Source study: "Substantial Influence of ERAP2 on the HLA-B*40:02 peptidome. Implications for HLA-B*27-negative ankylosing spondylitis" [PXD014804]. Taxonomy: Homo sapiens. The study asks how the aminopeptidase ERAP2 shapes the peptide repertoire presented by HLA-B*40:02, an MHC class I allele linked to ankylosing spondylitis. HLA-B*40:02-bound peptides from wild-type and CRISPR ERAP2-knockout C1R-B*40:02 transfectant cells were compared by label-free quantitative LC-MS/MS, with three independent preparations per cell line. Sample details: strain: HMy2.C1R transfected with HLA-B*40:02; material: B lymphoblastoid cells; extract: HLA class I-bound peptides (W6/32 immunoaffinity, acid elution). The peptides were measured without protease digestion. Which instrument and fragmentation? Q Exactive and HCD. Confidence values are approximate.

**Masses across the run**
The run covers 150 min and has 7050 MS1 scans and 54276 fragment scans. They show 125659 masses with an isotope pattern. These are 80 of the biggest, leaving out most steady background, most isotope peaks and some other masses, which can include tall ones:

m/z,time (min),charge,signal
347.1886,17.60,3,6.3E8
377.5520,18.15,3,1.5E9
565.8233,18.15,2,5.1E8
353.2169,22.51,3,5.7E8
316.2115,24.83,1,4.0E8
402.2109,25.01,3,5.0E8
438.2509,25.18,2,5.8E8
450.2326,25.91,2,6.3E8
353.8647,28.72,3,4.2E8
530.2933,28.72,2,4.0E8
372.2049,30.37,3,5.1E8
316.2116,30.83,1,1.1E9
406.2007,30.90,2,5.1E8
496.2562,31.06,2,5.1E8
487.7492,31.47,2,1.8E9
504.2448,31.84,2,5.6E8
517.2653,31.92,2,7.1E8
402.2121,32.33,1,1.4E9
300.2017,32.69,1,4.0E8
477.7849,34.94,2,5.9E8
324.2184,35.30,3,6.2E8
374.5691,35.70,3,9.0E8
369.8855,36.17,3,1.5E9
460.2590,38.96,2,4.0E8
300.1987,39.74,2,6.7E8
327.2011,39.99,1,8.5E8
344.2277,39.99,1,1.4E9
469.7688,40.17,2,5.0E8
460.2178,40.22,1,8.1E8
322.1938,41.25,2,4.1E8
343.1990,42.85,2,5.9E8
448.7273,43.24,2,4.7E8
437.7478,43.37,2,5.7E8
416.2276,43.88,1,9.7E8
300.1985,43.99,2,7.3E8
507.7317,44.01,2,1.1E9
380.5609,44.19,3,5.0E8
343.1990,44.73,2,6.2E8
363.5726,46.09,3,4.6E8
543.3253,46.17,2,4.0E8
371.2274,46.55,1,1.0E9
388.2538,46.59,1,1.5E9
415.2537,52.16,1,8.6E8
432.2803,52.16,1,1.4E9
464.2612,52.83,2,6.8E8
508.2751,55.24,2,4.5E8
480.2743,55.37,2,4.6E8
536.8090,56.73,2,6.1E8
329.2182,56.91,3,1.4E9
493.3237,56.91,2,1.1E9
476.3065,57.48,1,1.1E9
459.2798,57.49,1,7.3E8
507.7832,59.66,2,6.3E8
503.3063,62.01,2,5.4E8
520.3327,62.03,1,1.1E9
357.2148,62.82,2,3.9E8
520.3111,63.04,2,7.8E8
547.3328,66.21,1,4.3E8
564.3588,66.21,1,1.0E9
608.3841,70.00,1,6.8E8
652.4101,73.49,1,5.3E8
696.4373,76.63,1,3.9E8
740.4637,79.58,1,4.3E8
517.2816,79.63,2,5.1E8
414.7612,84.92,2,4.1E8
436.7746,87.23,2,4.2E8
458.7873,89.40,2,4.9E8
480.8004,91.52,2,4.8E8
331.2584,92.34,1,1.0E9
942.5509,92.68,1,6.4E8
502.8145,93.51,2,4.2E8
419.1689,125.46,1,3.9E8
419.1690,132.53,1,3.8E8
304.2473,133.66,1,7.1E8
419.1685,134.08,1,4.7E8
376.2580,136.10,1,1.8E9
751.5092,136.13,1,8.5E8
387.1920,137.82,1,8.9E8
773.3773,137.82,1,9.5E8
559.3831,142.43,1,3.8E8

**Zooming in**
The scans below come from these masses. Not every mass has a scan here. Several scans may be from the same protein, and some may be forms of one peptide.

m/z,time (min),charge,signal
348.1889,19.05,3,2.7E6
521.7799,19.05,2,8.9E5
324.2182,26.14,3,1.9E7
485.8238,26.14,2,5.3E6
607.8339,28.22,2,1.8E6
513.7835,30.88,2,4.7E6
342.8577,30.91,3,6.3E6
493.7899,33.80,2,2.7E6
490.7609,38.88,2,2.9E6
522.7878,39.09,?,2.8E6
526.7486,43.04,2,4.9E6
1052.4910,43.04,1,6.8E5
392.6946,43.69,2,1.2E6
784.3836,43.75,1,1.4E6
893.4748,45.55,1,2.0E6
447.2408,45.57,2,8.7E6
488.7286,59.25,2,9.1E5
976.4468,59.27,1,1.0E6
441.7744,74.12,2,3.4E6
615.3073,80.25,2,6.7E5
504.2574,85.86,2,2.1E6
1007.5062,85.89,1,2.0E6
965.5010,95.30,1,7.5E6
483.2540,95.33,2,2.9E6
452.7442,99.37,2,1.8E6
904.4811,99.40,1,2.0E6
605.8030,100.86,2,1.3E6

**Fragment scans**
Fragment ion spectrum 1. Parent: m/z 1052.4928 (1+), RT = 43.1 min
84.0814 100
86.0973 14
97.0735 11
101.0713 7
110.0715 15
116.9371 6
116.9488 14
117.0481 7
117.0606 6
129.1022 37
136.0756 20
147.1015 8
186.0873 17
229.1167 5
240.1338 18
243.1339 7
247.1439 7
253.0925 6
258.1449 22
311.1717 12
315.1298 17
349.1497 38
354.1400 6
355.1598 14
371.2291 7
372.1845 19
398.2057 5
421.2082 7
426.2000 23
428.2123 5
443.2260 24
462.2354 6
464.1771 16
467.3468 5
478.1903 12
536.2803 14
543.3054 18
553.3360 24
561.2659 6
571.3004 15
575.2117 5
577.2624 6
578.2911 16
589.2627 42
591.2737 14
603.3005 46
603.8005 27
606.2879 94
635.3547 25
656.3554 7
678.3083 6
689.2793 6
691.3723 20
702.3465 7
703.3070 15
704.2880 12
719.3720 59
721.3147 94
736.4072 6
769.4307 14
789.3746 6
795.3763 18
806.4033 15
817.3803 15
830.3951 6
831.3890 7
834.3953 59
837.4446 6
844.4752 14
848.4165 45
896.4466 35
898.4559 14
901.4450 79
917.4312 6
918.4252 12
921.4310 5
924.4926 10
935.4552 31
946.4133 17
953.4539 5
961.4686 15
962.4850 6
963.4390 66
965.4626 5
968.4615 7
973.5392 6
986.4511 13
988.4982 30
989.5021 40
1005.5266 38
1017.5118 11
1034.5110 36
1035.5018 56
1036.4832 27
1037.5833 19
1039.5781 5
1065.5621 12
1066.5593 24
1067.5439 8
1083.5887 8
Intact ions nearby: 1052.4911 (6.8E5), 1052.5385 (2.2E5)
Explained peaks:
b2 +KE	258.1449
b3 +N	372.1845
b4 +A	443.2260
b5 +Y	606.2879
b6 +D	721.3147
b7 +L	834.3953
b8 +E	963.4390
b4-NH3	426.2000
b5-NH3	589.2627
b6-H2O	703.3070
b6-NH3	704.2880
b7-NH3	817.3803
b8-NH3	946.4133
a5	578.2911
a7	806.4033
internal-ENA	315.1298
internal-NAY	349.1497
internal-NAYD	464.1771
internal-ENAY	478.1903
immonium K-NH3	84.0814
immonium L/I	86.0973
immonium Y	136.0756
Possible identities:
1. KENAYDLEA (confidence 0.99)

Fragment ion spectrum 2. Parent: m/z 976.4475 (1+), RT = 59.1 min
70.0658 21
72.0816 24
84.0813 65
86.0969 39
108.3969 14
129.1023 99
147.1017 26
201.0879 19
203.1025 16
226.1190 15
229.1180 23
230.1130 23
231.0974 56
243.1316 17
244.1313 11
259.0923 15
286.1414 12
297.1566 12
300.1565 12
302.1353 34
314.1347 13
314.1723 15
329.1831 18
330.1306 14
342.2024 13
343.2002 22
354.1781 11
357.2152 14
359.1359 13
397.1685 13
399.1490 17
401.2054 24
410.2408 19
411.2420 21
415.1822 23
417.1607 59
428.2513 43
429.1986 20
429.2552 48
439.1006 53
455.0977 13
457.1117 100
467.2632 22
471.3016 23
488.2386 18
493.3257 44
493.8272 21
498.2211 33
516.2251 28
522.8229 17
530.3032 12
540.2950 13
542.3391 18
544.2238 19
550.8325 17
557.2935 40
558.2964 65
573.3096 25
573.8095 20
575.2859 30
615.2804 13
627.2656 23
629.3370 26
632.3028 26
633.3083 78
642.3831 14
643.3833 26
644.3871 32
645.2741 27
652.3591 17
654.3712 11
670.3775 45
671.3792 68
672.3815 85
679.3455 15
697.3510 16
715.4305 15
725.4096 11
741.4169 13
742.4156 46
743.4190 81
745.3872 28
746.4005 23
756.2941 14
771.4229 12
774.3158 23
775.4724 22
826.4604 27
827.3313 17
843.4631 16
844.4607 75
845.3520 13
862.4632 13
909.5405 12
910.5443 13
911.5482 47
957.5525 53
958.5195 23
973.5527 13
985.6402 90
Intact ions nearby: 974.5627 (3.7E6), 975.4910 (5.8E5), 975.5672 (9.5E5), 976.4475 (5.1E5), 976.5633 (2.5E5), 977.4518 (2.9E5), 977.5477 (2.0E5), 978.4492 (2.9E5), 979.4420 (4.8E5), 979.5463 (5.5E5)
Explained peaks:
b2 +TE	231.0974
b3 +A	302.1353
b4 +D	417.1607
b5 +V	516.2251
b6 +E	645.2741
b7 +E	774.3158
b8 +A	845.3520
y3-H2O	314.1723
b4-H2O	399.1490
b5-H2O	498.2211
b6-H2O	627.2656
b8-H2O	827.3313
a2	203.1025
a5	488.2386
immonium V	72.0816
immonium L/I	86.0969
Possible identities:
1. TEADVEEAL (confidence 0.90)

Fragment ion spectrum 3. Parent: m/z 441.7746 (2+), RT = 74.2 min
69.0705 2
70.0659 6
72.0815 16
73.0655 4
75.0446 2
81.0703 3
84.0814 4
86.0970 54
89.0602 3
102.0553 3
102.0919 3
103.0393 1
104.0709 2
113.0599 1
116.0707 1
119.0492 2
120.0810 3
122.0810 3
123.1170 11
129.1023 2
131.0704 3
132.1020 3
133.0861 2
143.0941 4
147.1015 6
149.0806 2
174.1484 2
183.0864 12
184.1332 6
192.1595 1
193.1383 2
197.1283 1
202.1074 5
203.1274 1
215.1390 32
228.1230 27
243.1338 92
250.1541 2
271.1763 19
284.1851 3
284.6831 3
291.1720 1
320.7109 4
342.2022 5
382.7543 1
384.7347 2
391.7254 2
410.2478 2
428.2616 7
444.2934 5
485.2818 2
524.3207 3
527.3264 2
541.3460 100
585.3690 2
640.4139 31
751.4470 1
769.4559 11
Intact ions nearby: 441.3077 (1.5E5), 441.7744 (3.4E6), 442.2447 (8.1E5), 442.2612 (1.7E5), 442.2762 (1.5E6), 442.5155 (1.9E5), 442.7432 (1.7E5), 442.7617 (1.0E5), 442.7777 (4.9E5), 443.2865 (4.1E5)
Explained peaks:
y1 +L	132.1020
y4 +GVR	444.2934
y5 +P	541.3460
y5++	271.1763
y6 +V	640.4139
y6++	320.7109
y7 +E	769.4559
b2 +IE	243.1338
b3 +V	342.2022
b7	751.4470
y5-NH3	524.3207
a2	215.1390
internal-VP	197.1283
internal-PGVR	410.2478
immonium P	70.0659
immonium V	72.0815
immonium L/I	86.0970
immonium E	102.0553
Possible identities:
1. IEVPGVRL (confidence 0.99)

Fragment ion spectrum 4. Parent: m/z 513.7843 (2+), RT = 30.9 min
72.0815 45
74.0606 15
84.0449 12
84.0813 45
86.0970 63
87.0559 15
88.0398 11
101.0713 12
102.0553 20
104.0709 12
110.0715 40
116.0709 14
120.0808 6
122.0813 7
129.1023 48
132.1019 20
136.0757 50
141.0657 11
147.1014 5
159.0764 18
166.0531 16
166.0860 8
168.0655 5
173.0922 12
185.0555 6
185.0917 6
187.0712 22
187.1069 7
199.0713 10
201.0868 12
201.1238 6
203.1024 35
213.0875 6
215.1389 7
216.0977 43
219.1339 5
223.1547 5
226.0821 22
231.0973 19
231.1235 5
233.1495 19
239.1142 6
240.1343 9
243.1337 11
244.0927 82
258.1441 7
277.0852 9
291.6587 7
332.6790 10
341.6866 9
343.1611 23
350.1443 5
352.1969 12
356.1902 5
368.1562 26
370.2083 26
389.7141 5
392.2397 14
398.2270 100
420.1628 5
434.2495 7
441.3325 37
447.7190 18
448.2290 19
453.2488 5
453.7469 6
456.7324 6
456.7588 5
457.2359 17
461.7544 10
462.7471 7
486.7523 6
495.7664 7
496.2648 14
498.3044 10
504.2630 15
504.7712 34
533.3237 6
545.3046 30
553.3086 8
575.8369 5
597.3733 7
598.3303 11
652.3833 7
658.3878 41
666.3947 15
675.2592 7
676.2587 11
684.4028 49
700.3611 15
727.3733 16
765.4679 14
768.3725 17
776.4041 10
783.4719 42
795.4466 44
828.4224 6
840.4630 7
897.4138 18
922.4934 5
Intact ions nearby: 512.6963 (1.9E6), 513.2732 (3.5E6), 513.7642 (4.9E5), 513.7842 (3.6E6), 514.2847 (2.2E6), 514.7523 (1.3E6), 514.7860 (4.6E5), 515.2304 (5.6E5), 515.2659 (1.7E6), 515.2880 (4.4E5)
Explained peaks:
y1 +L	132.1019
y2 +T	233.1495
y3 +H	370.2083
y4 +K	498.3044
y5 +V	597.3733
y6 +S	684.4028
y7 +V	783.4719
y7++	392.2397
y8++ +E	456.7588
b2 +NE	244.0927
b3 +V	343.1611
y2-H2O	215.1389
y3-H2O	352.1969
y6-H2O	666.3947
y7-H2O	765.4679
b2-H2O	226.0821
b7-H2O	776.4041
a1	87.0559
a2	216.0977
immonium V	72.0815
immonium T	74.0606
immonium E-H2O	84.0449
immonium K-NH3	84.0813
immonium L/I	86.0970
immonium E	102.0553
immonium H	110.0715
Possible identities:
1. NEVSVKHTL (confidence 0.99)

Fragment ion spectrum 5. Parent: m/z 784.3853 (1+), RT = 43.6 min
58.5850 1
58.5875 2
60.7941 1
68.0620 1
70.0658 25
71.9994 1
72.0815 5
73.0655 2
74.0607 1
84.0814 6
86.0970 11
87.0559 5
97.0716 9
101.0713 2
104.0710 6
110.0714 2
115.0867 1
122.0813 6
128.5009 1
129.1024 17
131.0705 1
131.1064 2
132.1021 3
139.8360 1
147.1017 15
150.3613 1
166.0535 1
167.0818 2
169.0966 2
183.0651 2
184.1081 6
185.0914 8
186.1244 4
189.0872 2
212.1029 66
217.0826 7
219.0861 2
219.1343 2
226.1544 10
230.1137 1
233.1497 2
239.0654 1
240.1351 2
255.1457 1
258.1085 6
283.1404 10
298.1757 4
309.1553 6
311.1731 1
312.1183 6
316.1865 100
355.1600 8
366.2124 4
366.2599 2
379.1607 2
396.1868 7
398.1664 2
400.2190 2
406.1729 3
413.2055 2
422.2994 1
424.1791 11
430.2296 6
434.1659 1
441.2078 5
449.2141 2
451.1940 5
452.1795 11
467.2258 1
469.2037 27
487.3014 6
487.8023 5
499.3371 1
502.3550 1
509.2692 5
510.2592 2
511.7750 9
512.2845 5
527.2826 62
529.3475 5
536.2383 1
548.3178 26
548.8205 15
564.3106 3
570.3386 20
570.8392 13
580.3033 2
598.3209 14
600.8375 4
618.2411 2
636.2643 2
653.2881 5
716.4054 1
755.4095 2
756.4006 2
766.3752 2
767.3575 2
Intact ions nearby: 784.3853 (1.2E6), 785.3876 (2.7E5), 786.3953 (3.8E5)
Explained peaks:
y1 +L	132.1021
y2 +S	219.1343
y3 +P	316.1865
y4 +N	430.2296
y5 +P	527.2826
y6 +A	598.3209
b3 +ADA	258.1085
b4 +P	355.1600
b5 +N	469.2037
b7 +PS	653.2881
y3-H2O	298.1757
y4-NH3	413.2055
y5-H2O	509.2692
y5-NH3	510.2592
y6-H2O	580.3033
b5-H2O	451.1940
b5-NH3	452.1795
b7-NH3	636.2643
a3	230.1137
a5	441.2078
precursor-H2O	766.3752
precursor-NH3	767.3575
internal-PS-H2O	167.0818
internal-AP	169.0966
internal-PN-CO	184.1081
internal-PS	185.0914
internal-PN	212.1029
internal-APN	283.1404
internal-PNP	309.1553
internal-PNPS	396.1868
internal-DAPN	398.1664
immonium P	70.0658
immonium L/I	86.0970
immonium N	87.0559
Possible identities:
1. ADAPNPSL (confidence 0.99)

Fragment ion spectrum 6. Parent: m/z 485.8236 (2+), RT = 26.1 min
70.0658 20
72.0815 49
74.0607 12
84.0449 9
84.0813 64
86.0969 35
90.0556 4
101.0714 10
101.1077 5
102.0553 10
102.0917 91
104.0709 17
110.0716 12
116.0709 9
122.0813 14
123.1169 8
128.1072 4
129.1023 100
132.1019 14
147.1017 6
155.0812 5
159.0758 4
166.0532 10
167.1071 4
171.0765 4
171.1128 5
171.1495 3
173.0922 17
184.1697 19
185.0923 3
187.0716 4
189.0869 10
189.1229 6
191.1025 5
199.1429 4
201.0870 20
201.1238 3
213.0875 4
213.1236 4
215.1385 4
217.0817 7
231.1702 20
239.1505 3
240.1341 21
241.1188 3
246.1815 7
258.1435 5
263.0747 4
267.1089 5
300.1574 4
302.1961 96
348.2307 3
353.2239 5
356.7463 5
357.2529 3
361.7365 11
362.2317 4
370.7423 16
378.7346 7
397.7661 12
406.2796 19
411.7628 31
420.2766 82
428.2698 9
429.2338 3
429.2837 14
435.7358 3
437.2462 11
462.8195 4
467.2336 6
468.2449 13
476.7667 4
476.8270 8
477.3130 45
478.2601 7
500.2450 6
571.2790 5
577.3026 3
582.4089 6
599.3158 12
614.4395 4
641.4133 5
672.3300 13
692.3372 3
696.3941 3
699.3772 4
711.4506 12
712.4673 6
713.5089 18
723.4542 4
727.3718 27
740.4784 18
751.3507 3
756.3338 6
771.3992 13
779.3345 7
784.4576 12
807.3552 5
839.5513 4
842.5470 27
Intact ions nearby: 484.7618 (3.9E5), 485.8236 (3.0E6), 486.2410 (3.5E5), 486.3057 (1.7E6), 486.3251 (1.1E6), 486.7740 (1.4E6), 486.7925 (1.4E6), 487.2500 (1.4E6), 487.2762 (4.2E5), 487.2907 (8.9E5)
Explained peaks:
y1 +L	132.1019
y2 +V	231.1702
y5 +RKV	614.4395
y6 +V	713.5089
y6++	357.2529
y7 +E	842.5470
b2 +KE	258.1435
b5 +VRK	641.4133
b6 +V	740.4784
b6++	370.7423
b7 +V	839.5513
b7++	420.2766
b2-H2O	240.1341
b2-NH3	241.1188
b6-NH3	723.4542
b6-H2O++	361.7365
b6-NH3++	362.2317
b7-NH3++	411.7628
a1	101.1077
precursor-H2O++	476.8270
precursor-NH3++	477.3130
immonium V	72.0815
immonium E-H2O	84.0449
immonium K-NH3	84.0813
immonium L/I	86.0969
immonium E	102.0553
Possible identities:
1. KEVRKVVL (confidence 0.99)

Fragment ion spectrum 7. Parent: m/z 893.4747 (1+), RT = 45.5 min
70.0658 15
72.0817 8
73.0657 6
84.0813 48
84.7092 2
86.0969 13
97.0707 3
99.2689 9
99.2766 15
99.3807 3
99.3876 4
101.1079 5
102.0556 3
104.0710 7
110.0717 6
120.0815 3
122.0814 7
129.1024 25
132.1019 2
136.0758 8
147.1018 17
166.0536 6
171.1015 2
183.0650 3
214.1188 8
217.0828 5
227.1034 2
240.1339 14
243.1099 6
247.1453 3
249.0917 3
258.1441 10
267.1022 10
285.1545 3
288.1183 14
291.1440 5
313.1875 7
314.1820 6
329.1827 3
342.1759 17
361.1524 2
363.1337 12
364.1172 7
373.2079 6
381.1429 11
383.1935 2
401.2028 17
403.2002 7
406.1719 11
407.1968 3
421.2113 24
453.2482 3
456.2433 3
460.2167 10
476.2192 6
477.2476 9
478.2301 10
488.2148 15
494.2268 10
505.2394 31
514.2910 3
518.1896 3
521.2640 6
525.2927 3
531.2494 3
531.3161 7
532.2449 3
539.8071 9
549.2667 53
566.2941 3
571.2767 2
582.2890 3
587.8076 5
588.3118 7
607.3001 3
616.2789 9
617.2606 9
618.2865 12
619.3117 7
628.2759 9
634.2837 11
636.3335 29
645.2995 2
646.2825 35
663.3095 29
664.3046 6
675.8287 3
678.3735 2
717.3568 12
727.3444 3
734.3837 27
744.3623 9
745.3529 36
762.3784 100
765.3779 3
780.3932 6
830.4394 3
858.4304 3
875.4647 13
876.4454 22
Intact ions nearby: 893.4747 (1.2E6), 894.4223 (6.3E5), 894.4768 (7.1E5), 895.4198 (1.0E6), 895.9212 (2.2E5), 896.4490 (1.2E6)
Explained peaks:
y1 +L	132.1019
y6	636.3335
y7 +E	765.3779
b2 +KE	258.1441
b3 +Y	421.2113
b4 +G	478.2301
b5 +A	549.2667
b6 +N	663.3095
b7 +V	762.3784
y5-NH3	456.2433
y6-NH3	619.3117
b4-H2O	460.2167
b5-NH3	532.2449
b6-H2O	645.2995
b6-NH3	646.2825
b7-H2O	744.3623
b7-NH3	745.3529
a1	101.1079
a7	734.3837
precursor-H2O	875.4647
precursor-NH3	876.4454
internal-NV	214.1188
internal-GAN	243.1099
internal-ANV	285.1545
internal-GANV	342.1759
internal-YGAN	406.1719
immonium V	72.0817
immonium K-NH3	84.0813
immonium L/I	86.0969
immonium E	102.0556
immonium Y	136.0758
Possible identities:
1. KEYGANVL (confidence 0.99)

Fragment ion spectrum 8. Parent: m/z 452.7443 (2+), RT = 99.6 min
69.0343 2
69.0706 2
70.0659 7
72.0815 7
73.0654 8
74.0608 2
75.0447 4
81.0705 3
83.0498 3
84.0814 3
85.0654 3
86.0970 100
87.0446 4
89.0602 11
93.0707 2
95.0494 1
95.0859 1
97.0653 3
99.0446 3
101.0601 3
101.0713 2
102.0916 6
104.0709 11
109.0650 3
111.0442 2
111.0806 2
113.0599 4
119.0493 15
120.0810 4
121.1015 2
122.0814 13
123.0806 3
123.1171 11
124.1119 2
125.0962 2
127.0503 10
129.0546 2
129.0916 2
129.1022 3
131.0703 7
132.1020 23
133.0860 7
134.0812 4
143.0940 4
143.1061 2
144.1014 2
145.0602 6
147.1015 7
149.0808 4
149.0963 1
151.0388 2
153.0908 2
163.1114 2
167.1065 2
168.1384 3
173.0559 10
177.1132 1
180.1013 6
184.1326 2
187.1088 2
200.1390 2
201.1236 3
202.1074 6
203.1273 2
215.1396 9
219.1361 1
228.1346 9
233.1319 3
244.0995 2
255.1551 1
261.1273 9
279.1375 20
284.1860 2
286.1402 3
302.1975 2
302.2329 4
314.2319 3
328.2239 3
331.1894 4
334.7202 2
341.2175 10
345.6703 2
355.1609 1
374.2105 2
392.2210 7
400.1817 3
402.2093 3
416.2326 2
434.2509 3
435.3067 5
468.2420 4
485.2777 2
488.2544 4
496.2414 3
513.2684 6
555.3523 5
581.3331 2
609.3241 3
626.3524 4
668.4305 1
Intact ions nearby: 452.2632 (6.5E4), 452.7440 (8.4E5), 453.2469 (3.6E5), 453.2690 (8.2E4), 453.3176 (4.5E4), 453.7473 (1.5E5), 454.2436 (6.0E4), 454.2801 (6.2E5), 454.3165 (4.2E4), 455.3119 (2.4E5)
Explained peaks:
y1 +L	132.1020
y2 +M[Oxidation]	279.1375
y3 +L	392.2210
b2 +GD	173.0559
b3 +I	286.1402
b4 +N	400.1817
b5 +L	513.2684
b6 +L	626.3524
y2-CH4SO	215.1396
y2-H2O	261.1273
y3-CH4SO	328.2239
y3-H2O	374.2105
y5-CH4SO	555.3523
y6-CH4SO	668.4305
b5-NH3	496.2414
b6-NH3	609.3241
a2	145.0602
internal-INL	341.2175
internal-NLLM[Oxidation]	488.2544
immonium L/I	86.0970
Possible identities:
1. GDINLLM[Oxidation]L (confidence 0.99)

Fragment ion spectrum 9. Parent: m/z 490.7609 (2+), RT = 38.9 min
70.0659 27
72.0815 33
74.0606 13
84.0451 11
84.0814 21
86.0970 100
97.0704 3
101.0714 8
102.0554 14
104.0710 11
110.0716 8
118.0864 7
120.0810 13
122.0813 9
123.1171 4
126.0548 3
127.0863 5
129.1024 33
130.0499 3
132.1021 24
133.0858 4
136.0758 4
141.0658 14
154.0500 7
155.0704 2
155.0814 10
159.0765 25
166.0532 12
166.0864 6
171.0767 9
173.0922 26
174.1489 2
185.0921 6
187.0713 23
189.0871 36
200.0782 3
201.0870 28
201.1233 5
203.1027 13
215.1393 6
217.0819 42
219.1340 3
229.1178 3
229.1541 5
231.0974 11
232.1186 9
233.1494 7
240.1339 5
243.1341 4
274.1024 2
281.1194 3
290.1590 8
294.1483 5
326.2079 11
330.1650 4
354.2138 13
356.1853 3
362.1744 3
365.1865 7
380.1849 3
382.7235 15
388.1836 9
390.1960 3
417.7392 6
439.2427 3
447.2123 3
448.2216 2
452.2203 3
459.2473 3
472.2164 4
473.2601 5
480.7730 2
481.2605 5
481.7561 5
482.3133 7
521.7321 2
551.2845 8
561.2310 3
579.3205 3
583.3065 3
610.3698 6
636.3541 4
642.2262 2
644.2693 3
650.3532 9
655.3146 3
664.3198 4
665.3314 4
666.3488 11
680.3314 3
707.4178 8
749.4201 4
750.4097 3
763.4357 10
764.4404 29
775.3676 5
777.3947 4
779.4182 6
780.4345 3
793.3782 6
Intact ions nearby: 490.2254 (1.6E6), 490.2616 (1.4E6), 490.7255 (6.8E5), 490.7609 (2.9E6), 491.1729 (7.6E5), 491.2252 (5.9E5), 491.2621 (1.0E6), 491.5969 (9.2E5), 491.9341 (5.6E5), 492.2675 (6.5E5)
Explained peaks:
y1 +L	132.1021
y2 +P	229.1541
y3 +P	326.2079
y4 +R	482.3133
y5 +Q	610.3698
y6 +P	707.4178
y6++	354.2138
y7 +G	764.4404
y7++	382.7235
b2 +SE	217.0819
b3 +G	274.1024
b6 +PQR	655.3146
a2	189.0871
precursor-H2O++	481.7561
internal-GPQR	439.2427
immonium P	70.0659
immonium E-H2O	84.0451
immonium L/I	86.0970
immonium Q	101.0714
immonium E	102.0554
Possible identities:
1. SEGPQRPPL (confidence 0.99)

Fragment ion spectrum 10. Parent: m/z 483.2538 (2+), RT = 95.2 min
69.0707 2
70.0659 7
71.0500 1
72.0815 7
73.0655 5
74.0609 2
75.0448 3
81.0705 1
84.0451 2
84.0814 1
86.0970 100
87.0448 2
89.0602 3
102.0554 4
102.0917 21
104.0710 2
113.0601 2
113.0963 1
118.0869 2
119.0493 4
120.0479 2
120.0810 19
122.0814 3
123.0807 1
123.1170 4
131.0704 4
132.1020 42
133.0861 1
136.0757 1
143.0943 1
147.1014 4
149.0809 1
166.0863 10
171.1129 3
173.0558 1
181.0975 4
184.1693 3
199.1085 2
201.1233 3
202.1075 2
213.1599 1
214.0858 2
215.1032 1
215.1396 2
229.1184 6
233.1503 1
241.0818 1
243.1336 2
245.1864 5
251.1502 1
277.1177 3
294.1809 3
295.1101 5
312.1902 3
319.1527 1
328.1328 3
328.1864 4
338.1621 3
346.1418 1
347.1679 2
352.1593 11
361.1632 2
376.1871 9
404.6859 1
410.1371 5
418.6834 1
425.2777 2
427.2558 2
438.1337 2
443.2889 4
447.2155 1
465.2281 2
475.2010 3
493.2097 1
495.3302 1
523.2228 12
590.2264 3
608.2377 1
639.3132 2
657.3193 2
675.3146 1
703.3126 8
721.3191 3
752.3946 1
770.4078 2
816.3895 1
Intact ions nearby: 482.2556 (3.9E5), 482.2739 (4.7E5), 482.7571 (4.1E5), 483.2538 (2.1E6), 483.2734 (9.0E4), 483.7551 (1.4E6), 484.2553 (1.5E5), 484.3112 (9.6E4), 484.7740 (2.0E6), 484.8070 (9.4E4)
Explained peaks:
y1 +L	132.1020
y2 +I	245.1864
y4 +PT	443.2889
b2 +ID	229.1184
b3 +F	376.1871
b4 +M[Oxidation]	523.2228
b6 +PT	721.3191
y4-H2O	425.2777
b6-H2O	703.3126
b7-CH4SO	770.4078
b7-H2O	816.3895
a2	201.1233
internal-PT-CO	171.1129
internal-PT-H2O	181.0975
internal-PT	199.1085
internal-TI	215.1396
internal-PTI-H2O	294.1809
internal-FM[Oxidation]	295.1101
internal-PTI	312.1902
internal-M[Oxidation]PT-H2O	328.1328
internal-M[Oxidation]PT	346.1418
internal-DFM[Oxidation]	410.1371
internal-FM[Oxidation]PT	493.2097
immonium P	70.0659
immonium T	74.0609
immonium L/I	86.0970
immonium F	120.0810
Possible identities:
1. IDFM[Oxidation]PTIL (confidence 0.98)

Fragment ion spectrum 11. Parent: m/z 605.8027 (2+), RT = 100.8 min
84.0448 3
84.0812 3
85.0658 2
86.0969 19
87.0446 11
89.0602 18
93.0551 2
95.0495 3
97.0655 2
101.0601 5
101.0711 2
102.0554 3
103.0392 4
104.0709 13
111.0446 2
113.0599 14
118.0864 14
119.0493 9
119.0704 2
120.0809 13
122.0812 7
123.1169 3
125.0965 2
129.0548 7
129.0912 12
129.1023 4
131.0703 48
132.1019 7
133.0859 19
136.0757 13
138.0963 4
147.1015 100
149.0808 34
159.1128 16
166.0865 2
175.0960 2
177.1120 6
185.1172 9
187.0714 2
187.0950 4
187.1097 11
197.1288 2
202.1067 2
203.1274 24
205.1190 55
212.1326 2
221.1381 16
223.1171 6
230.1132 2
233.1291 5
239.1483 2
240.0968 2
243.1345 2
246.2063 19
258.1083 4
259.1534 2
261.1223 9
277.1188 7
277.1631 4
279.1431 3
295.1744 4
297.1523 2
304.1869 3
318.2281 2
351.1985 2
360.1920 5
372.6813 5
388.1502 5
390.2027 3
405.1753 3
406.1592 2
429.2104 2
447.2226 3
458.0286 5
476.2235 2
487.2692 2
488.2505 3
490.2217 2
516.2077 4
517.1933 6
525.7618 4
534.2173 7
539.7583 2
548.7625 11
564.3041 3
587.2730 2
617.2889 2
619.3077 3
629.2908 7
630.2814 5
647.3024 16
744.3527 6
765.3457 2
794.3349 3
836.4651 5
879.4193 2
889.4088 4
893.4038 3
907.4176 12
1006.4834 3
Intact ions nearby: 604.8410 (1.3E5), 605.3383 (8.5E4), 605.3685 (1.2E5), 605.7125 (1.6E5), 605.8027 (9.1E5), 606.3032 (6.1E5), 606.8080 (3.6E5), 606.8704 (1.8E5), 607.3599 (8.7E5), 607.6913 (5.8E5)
Explained peaks:
y1 +V	118.0864
y2 +S	205.1190
y3 +V	304.1869
y5 +PY	564.3041
b2 +QE	258.1083
b3 +F	405.1753
b4 +E	534.2173
b5 +L	647.3024
b6 +P	744.3527
b7 +Y	907.4176
b8 +V	1006.4834
y2-H2O	187.1097
b2-H2O	240.0968
b3-NH3	388.1502
b4-H2O	516.2077
b4-NH3	517.1933
b5-H2O	629.2908
b5-NH3	630.2814
b7-H2O	889.4088
a1	101.0711
a2	230.1132
a5	619.3077
a7	879.4193
internal-PYV	360.1920
internal-FEL	390.2027
internal-EFE	406.1592
internal-PYVS	447.2226
immonium E-H2O	84.0448
immonium L/I	86.0969
immonium E	102.0554
immonium F	120.0809
immonium Y	136.0757
Possible identities:
1. QEFELPYVSV (confidence 0.99)

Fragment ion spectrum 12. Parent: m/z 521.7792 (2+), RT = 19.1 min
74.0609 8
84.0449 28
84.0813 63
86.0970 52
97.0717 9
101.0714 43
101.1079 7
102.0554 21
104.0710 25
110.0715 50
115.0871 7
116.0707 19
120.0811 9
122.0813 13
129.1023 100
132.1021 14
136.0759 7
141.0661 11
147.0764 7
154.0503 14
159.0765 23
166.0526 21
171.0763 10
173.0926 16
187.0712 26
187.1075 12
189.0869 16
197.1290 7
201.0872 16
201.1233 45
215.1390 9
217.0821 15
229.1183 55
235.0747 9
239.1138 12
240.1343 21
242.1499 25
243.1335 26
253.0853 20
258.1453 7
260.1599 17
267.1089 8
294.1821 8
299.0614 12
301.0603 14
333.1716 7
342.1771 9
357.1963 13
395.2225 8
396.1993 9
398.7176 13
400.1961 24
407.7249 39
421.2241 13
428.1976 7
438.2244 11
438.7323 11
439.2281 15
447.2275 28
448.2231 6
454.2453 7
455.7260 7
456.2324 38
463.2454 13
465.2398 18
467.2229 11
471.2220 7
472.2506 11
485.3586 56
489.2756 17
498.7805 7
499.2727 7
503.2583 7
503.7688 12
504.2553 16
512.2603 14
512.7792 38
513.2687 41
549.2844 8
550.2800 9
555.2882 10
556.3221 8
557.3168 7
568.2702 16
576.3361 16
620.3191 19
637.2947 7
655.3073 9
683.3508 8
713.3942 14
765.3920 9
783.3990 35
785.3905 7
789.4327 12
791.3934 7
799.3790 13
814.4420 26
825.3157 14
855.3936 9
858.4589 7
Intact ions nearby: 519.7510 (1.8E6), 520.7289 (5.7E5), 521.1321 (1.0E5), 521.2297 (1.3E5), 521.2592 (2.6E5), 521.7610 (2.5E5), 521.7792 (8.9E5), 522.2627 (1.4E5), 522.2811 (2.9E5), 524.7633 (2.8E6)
Explained peaks:
y1 +L	132.1021
y2 +Q	260.1599
y5 +TSK	576.3361
y6 +H	713.3942
y6++	357.1963
y7 +T	814.4420
y7++	407.7249
y8++ +E	472.2506
b2 +VE	229.1183
b4 +TH	467.2229
b5 +T	568.2702
b6 +S	655.3073
b7 +K	783.3990
b8++ +Q	456.2324
y2-H2O	242.1499
y2-NH3	243.1335
y7-H2O++	398.7176
y8-H2O++	463.2454
b6-H2O	637.2947
b7-H2O	765.3920
b8-H2O++	447.2275
a2	201.1233
a4	439.2281
precursor-H2O++	512.7792
precursor-NH3++	513.2687
immonium T	74.0609
immonium E-H2O	84.0449
immonium K-NH3	84.0813
immonium L/I	86.0970
immonium Q	101.0714
immonium K	101.1079
immonium E	102.0554
immonium H	110.0715
Possible identities:
1. VETHTSKQL (confidence 0.99)

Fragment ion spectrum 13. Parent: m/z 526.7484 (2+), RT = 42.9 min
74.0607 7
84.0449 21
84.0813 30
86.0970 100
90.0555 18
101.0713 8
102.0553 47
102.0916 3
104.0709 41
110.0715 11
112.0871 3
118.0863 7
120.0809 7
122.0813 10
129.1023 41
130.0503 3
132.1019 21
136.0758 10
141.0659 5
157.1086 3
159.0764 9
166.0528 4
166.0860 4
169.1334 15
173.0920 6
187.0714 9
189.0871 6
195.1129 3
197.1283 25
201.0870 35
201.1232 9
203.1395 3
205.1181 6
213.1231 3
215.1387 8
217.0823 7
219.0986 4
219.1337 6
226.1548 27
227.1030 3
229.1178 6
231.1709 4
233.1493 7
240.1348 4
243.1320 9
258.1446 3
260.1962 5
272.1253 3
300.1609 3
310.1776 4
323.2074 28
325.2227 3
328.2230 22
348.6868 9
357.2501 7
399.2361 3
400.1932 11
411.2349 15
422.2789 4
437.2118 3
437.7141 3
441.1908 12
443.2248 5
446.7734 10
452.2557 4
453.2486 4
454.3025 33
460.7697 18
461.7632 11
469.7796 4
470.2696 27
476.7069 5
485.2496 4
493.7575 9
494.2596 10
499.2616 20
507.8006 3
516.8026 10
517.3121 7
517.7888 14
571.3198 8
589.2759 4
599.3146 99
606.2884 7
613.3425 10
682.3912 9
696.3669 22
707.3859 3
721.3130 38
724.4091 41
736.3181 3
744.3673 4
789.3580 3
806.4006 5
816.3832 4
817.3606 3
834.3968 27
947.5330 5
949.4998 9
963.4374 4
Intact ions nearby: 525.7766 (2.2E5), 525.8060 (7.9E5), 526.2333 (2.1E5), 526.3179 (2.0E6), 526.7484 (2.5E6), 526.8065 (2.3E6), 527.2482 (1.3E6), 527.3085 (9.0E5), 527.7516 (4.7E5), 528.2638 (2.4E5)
The same neutral mass as scan 1, in a different charge state and at about the same time. The peaks in common include that scan's b2, b4, b5, b6, b7 and b8.
Explained peaks:
y1 +A	90.0555
y2 +E	219.0986
b2 +KE	258.1446
b4 +NA	443.2248
b5 +Y	606.2884
b6 +D	721.3130
b7 +L	834.3968
b8 +E	963.4374
y2-H2O	201.0870
b2-H2O	240.1348
b7-H2O	816.3832
b7-NH3	817.3606
a7	806.4006
immonium E-H2O	84.0449
immonium K-NH3	84.0813
immonium L/I	86.0970
immonium E	102.0553
immonium Y	136.0758
Possible identities:
1. KENAYDLEA (confidence 0.99)

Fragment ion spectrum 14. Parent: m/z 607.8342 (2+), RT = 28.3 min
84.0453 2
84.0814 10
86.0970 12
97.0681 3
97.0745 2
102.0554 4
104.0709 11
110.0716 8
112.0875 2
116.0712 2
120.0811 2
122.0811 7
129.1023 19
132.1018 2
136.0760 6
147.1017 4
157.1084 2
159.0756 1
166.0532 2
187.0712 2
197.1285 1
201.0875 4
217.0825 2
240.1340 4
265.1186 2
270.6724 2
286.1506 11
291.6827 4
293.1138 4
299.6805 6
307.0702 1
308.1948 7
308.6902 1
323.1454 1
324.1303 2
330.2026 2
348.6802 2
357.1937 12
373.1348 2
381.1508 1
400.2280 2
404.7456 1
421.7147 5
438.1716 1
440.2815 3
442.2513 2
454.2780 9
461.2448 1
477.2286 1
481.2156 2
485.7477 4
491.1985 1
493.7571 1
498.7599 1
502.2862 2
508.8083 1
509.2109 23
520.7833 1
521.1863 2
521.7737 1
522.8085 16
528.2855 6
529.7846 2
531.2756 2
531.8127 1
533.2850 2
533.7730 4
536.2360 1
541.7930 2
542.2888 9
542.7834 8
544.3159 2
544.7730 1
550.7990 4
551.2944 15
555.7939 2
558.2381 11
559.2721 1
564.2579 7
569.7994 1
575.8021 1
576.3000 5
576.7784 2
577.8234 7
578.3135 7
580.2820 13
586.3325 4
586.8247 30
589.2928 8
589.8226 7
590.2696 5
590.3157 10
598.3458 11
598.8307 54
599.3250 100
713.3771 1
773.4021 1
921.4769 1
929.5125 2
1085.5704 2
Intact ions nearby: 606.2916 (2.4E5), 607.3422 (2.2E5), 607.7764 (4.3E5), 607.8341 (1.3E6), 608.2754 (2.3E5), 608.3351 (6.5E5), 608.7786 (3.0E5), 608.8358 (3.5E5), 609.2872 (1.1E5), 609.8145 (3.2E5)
Explained peaks:
y1 +L	132.1018
y4 +EQI	502.2862
y6 +RD	773.4021
y7 +R	929.5125
y8++ +E	529.7846
b2 +RE	286.1506
b3 +R	442.2513
b4 +R	598.3458
b4++	299.6805
b5 +D	713.3771
b5++	357.1937
b6++ +E	421.7147
b7++ +Q	485.7477
b8++ +I	542.2888
y8-H2O++	520.7833
b5-NH3++	348.6802
b7-NH3++	477.2286
b8-H2O++	533.2850
b8-NH3++	533.7730
precursor-H2O++	598.8307
precursor-NH3++	599.3250
internal-DEQ	373.1348
immonium E-H2O	84.0453
immonium L/I	86.0970
immonium E	102.0554
immonium R-NH3	112.0875
Possible identities:
1. RERRDEQIL (confidence 0.99)

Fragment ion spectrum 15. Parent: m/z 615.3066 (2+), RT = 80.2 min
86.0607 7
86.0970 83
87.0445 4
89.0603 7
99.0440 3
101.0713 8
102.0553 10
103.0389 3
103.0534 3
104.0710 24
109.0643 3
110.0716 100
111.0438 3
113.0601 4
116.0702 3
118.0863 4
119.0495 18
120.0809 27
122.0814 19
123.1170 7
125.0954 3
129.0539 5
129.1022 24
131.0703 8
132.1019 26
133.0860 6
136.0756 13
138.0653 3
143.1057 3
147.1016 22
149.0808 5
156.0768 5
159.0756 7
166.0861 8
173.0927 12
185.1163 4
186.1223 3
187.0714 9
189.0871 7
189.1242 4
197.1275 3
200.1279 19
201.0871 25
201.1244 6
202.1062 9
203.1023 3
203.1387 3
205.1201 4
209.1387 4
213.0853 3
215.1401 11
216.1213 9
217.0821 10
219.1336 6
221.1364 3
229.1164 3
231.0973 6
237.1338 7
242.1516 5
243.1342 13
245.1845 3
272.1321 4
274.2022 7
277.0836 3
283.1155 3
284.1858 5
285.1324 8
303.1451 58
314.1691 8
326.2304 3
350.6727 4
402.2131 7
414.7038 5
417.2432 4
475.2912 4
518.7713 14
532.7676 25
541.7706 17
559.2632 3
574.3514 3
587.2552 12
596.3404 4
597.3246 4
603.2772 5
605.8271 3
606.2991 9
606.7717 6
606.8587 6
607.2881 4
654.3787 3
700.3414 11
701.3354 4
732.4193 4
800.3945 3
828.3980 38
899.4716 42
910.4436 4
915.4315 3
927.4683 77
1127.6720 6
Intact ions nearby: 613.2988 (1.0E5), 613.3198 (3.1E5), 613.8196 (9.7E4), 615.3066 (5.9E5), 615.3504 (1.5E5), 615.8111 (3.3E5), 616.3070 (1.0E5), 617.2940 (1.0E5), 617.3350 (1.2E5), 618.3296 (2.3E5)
Explained peaks:
y1 +F	166.0861
y2 +H	303.1451
y3 +V	402.2131
b2 +RD	272.1321
b4 +WE	587.2552
b5 +L	700.3414
b5++	350.6727
b6 +Q	828.3980
b6++	414.7038
b7 +V	927.4683
b8++ +H	532.7676
y2-H2O	285.1324
b7-NH3	910.4436
a4	559.2632
a7	899.4716
precursor-H2O++	606.2991
internal-VH-CO	209.1387
internal-EL-CO	215.1401
internal-VH	237.1338
internal-LQ	242.1516
internal-EL	243.1342
immonium L/I	86.0970
immonium Q	101.0713
immonium E	102.0553
immonium H	110.0716
immonium F	120.0809
Possible identities:
1. RDWELQVHF (confidence 0.99)

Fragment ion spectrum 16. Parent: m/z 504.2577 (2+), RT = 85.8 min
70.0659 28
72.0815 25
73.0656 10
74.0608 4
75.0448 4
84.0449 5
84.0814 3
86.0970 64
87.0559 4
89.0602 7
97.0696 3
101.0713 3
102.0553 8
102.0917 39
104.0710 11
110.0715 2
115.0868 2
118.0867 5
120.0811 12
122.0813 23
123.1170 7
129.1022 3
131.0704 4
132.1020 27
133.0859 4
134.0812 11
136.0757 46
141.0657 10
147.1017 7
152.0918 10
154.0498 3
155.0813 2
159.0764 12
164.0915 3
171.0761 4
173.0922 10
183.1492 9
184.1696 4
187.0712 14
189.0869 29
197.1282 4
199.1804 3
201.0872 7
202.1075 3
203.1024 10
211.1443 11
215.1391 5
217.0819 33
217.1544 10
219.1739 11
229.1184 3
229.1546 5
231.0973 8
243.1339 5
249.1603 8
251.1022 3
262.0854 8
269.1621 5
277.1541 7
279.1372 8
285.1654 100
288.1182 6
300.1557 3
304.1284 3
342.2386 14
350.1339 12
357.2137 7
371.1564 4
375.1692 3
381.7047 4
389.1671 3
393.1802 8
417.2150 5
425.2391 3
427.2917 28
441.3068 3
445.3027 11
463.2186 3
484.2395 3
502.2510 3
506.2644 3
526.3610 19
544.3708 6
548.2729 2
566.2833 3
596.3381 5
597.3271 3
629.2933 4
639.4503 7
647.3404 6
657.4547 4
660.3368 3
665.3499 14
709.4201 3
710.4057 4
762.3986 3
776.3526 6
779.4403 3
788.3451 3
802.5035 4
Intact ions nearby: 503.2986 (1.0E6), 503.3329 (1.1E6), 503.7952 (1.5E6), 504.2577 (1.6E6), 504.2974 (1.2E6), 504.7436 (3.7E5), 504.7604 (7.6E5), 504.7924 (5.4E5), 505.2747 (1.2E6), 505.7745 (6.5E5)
Explained peaks:
y1 +L	132.1020
y2 +M[Oxidation]	279.1372
y3 +N	393.1802
y4 +L	506.2644
b2 +SE	217.0819
b3 +A	288.1182
b4 +T	389.1671
b5 +L	502.2510
y2-CH4SO	215.1391
y3-H2O	375.1692
b4-H2O	371.1564
b5-H2O	484.2395
b6-H2O	597.3271
a2	189.0869
immonium T	74.0608
immonium E-H2O	84.0449
immonium L/I	86.0970
immonium N	87.0559
immonium E	102.0553
Possible identities:
1. SEATLLNM[Oxidation]L (confidence 0.99)

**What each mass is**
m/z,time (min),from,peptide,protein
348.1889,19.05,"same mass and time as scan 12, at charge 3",VETHTSKQL,HEATR1
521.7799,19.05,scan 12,VETHTSKQL,HEATR1
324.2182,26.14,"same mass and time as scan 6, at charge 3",KEVRKVVL,KRR1
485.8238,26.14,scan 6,KEVRKVVL,KRR1
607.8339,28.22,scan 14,RERRDEQIL,CHAF1A
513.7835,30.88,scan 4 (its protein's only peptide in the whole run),NEVSVKHTL,BBS7 (rests on one peptide)
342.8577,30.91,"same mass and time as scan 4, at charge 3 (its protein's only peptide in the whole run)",NEVSVKHTL,BBS7 (rests on one peptide)
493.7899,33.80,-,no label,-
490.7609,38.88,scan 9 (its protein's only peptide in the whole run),SEGPQRPPL,ALPK2 (rests on one peptide)
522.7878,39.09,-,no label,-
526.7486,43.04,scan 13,KENAYDLEA,EIF3K
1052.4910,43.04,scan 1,KENAYDLEA,EIF3K
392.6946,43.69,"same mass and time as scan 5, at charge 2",ADAPNPSL,ASF1B
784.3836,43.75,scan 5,ADAPNPSL,ASF1B
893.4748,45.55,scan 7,KEYGANVL,SNX17
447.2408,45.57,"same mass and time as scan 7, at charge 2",KEYGANVL,SNX17
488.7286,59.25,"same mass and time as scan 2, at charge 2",TEADVEEAL,MCM5
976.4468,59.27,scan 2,TEADVEEAL,MCM5
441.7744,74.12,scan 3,IEVPGVRL,LMAN2L
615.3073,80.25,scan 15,RDWELQVHF,LMAN2L
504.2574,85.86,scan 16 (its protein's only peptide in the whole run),SEATLLNM[Oxidation]L,RPLP0P6 (or a close relative) (rests on one peptide)
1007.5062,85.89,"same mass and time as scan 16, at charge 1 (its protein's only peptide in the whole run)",SEATLLNM[Oxidation]L,RPLP0P6 (or a close relative) (rests on one peptide)
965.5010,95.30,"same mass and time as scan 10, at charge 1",IDFM[Oxidation]PTIL,MCM5
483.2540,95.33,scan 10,IDFM[Oxidation]PTIL,MCM5
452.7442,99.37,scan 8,GDINLLM[Oxidation]L,MCM5
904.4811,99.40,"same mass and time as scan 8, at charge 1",GDINLLM[Oxidation]L,MCM5
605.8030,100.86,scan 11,QEFELPYVSV,SNX17

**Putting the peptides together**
- Scans 2, 8 and 10: 3 peptides of DNA replication licensing factor MCM5 (MCM5, P33992). These scans cover residues 373-380, 504-511 and 633-641 of its 734 residues.
- Scans 3 and 15: 2 peptides of VIP36-like protein (LMAN2L, Q9H0V9). These scans cover residues 107-115 and 238-245 of its 348 residues.
- Scans 7 and 11: 2 peptides of Sorting nexin-17 (SNX17, Q15036). These scans cover residues 49-56 and 180-189 of its 470 residues.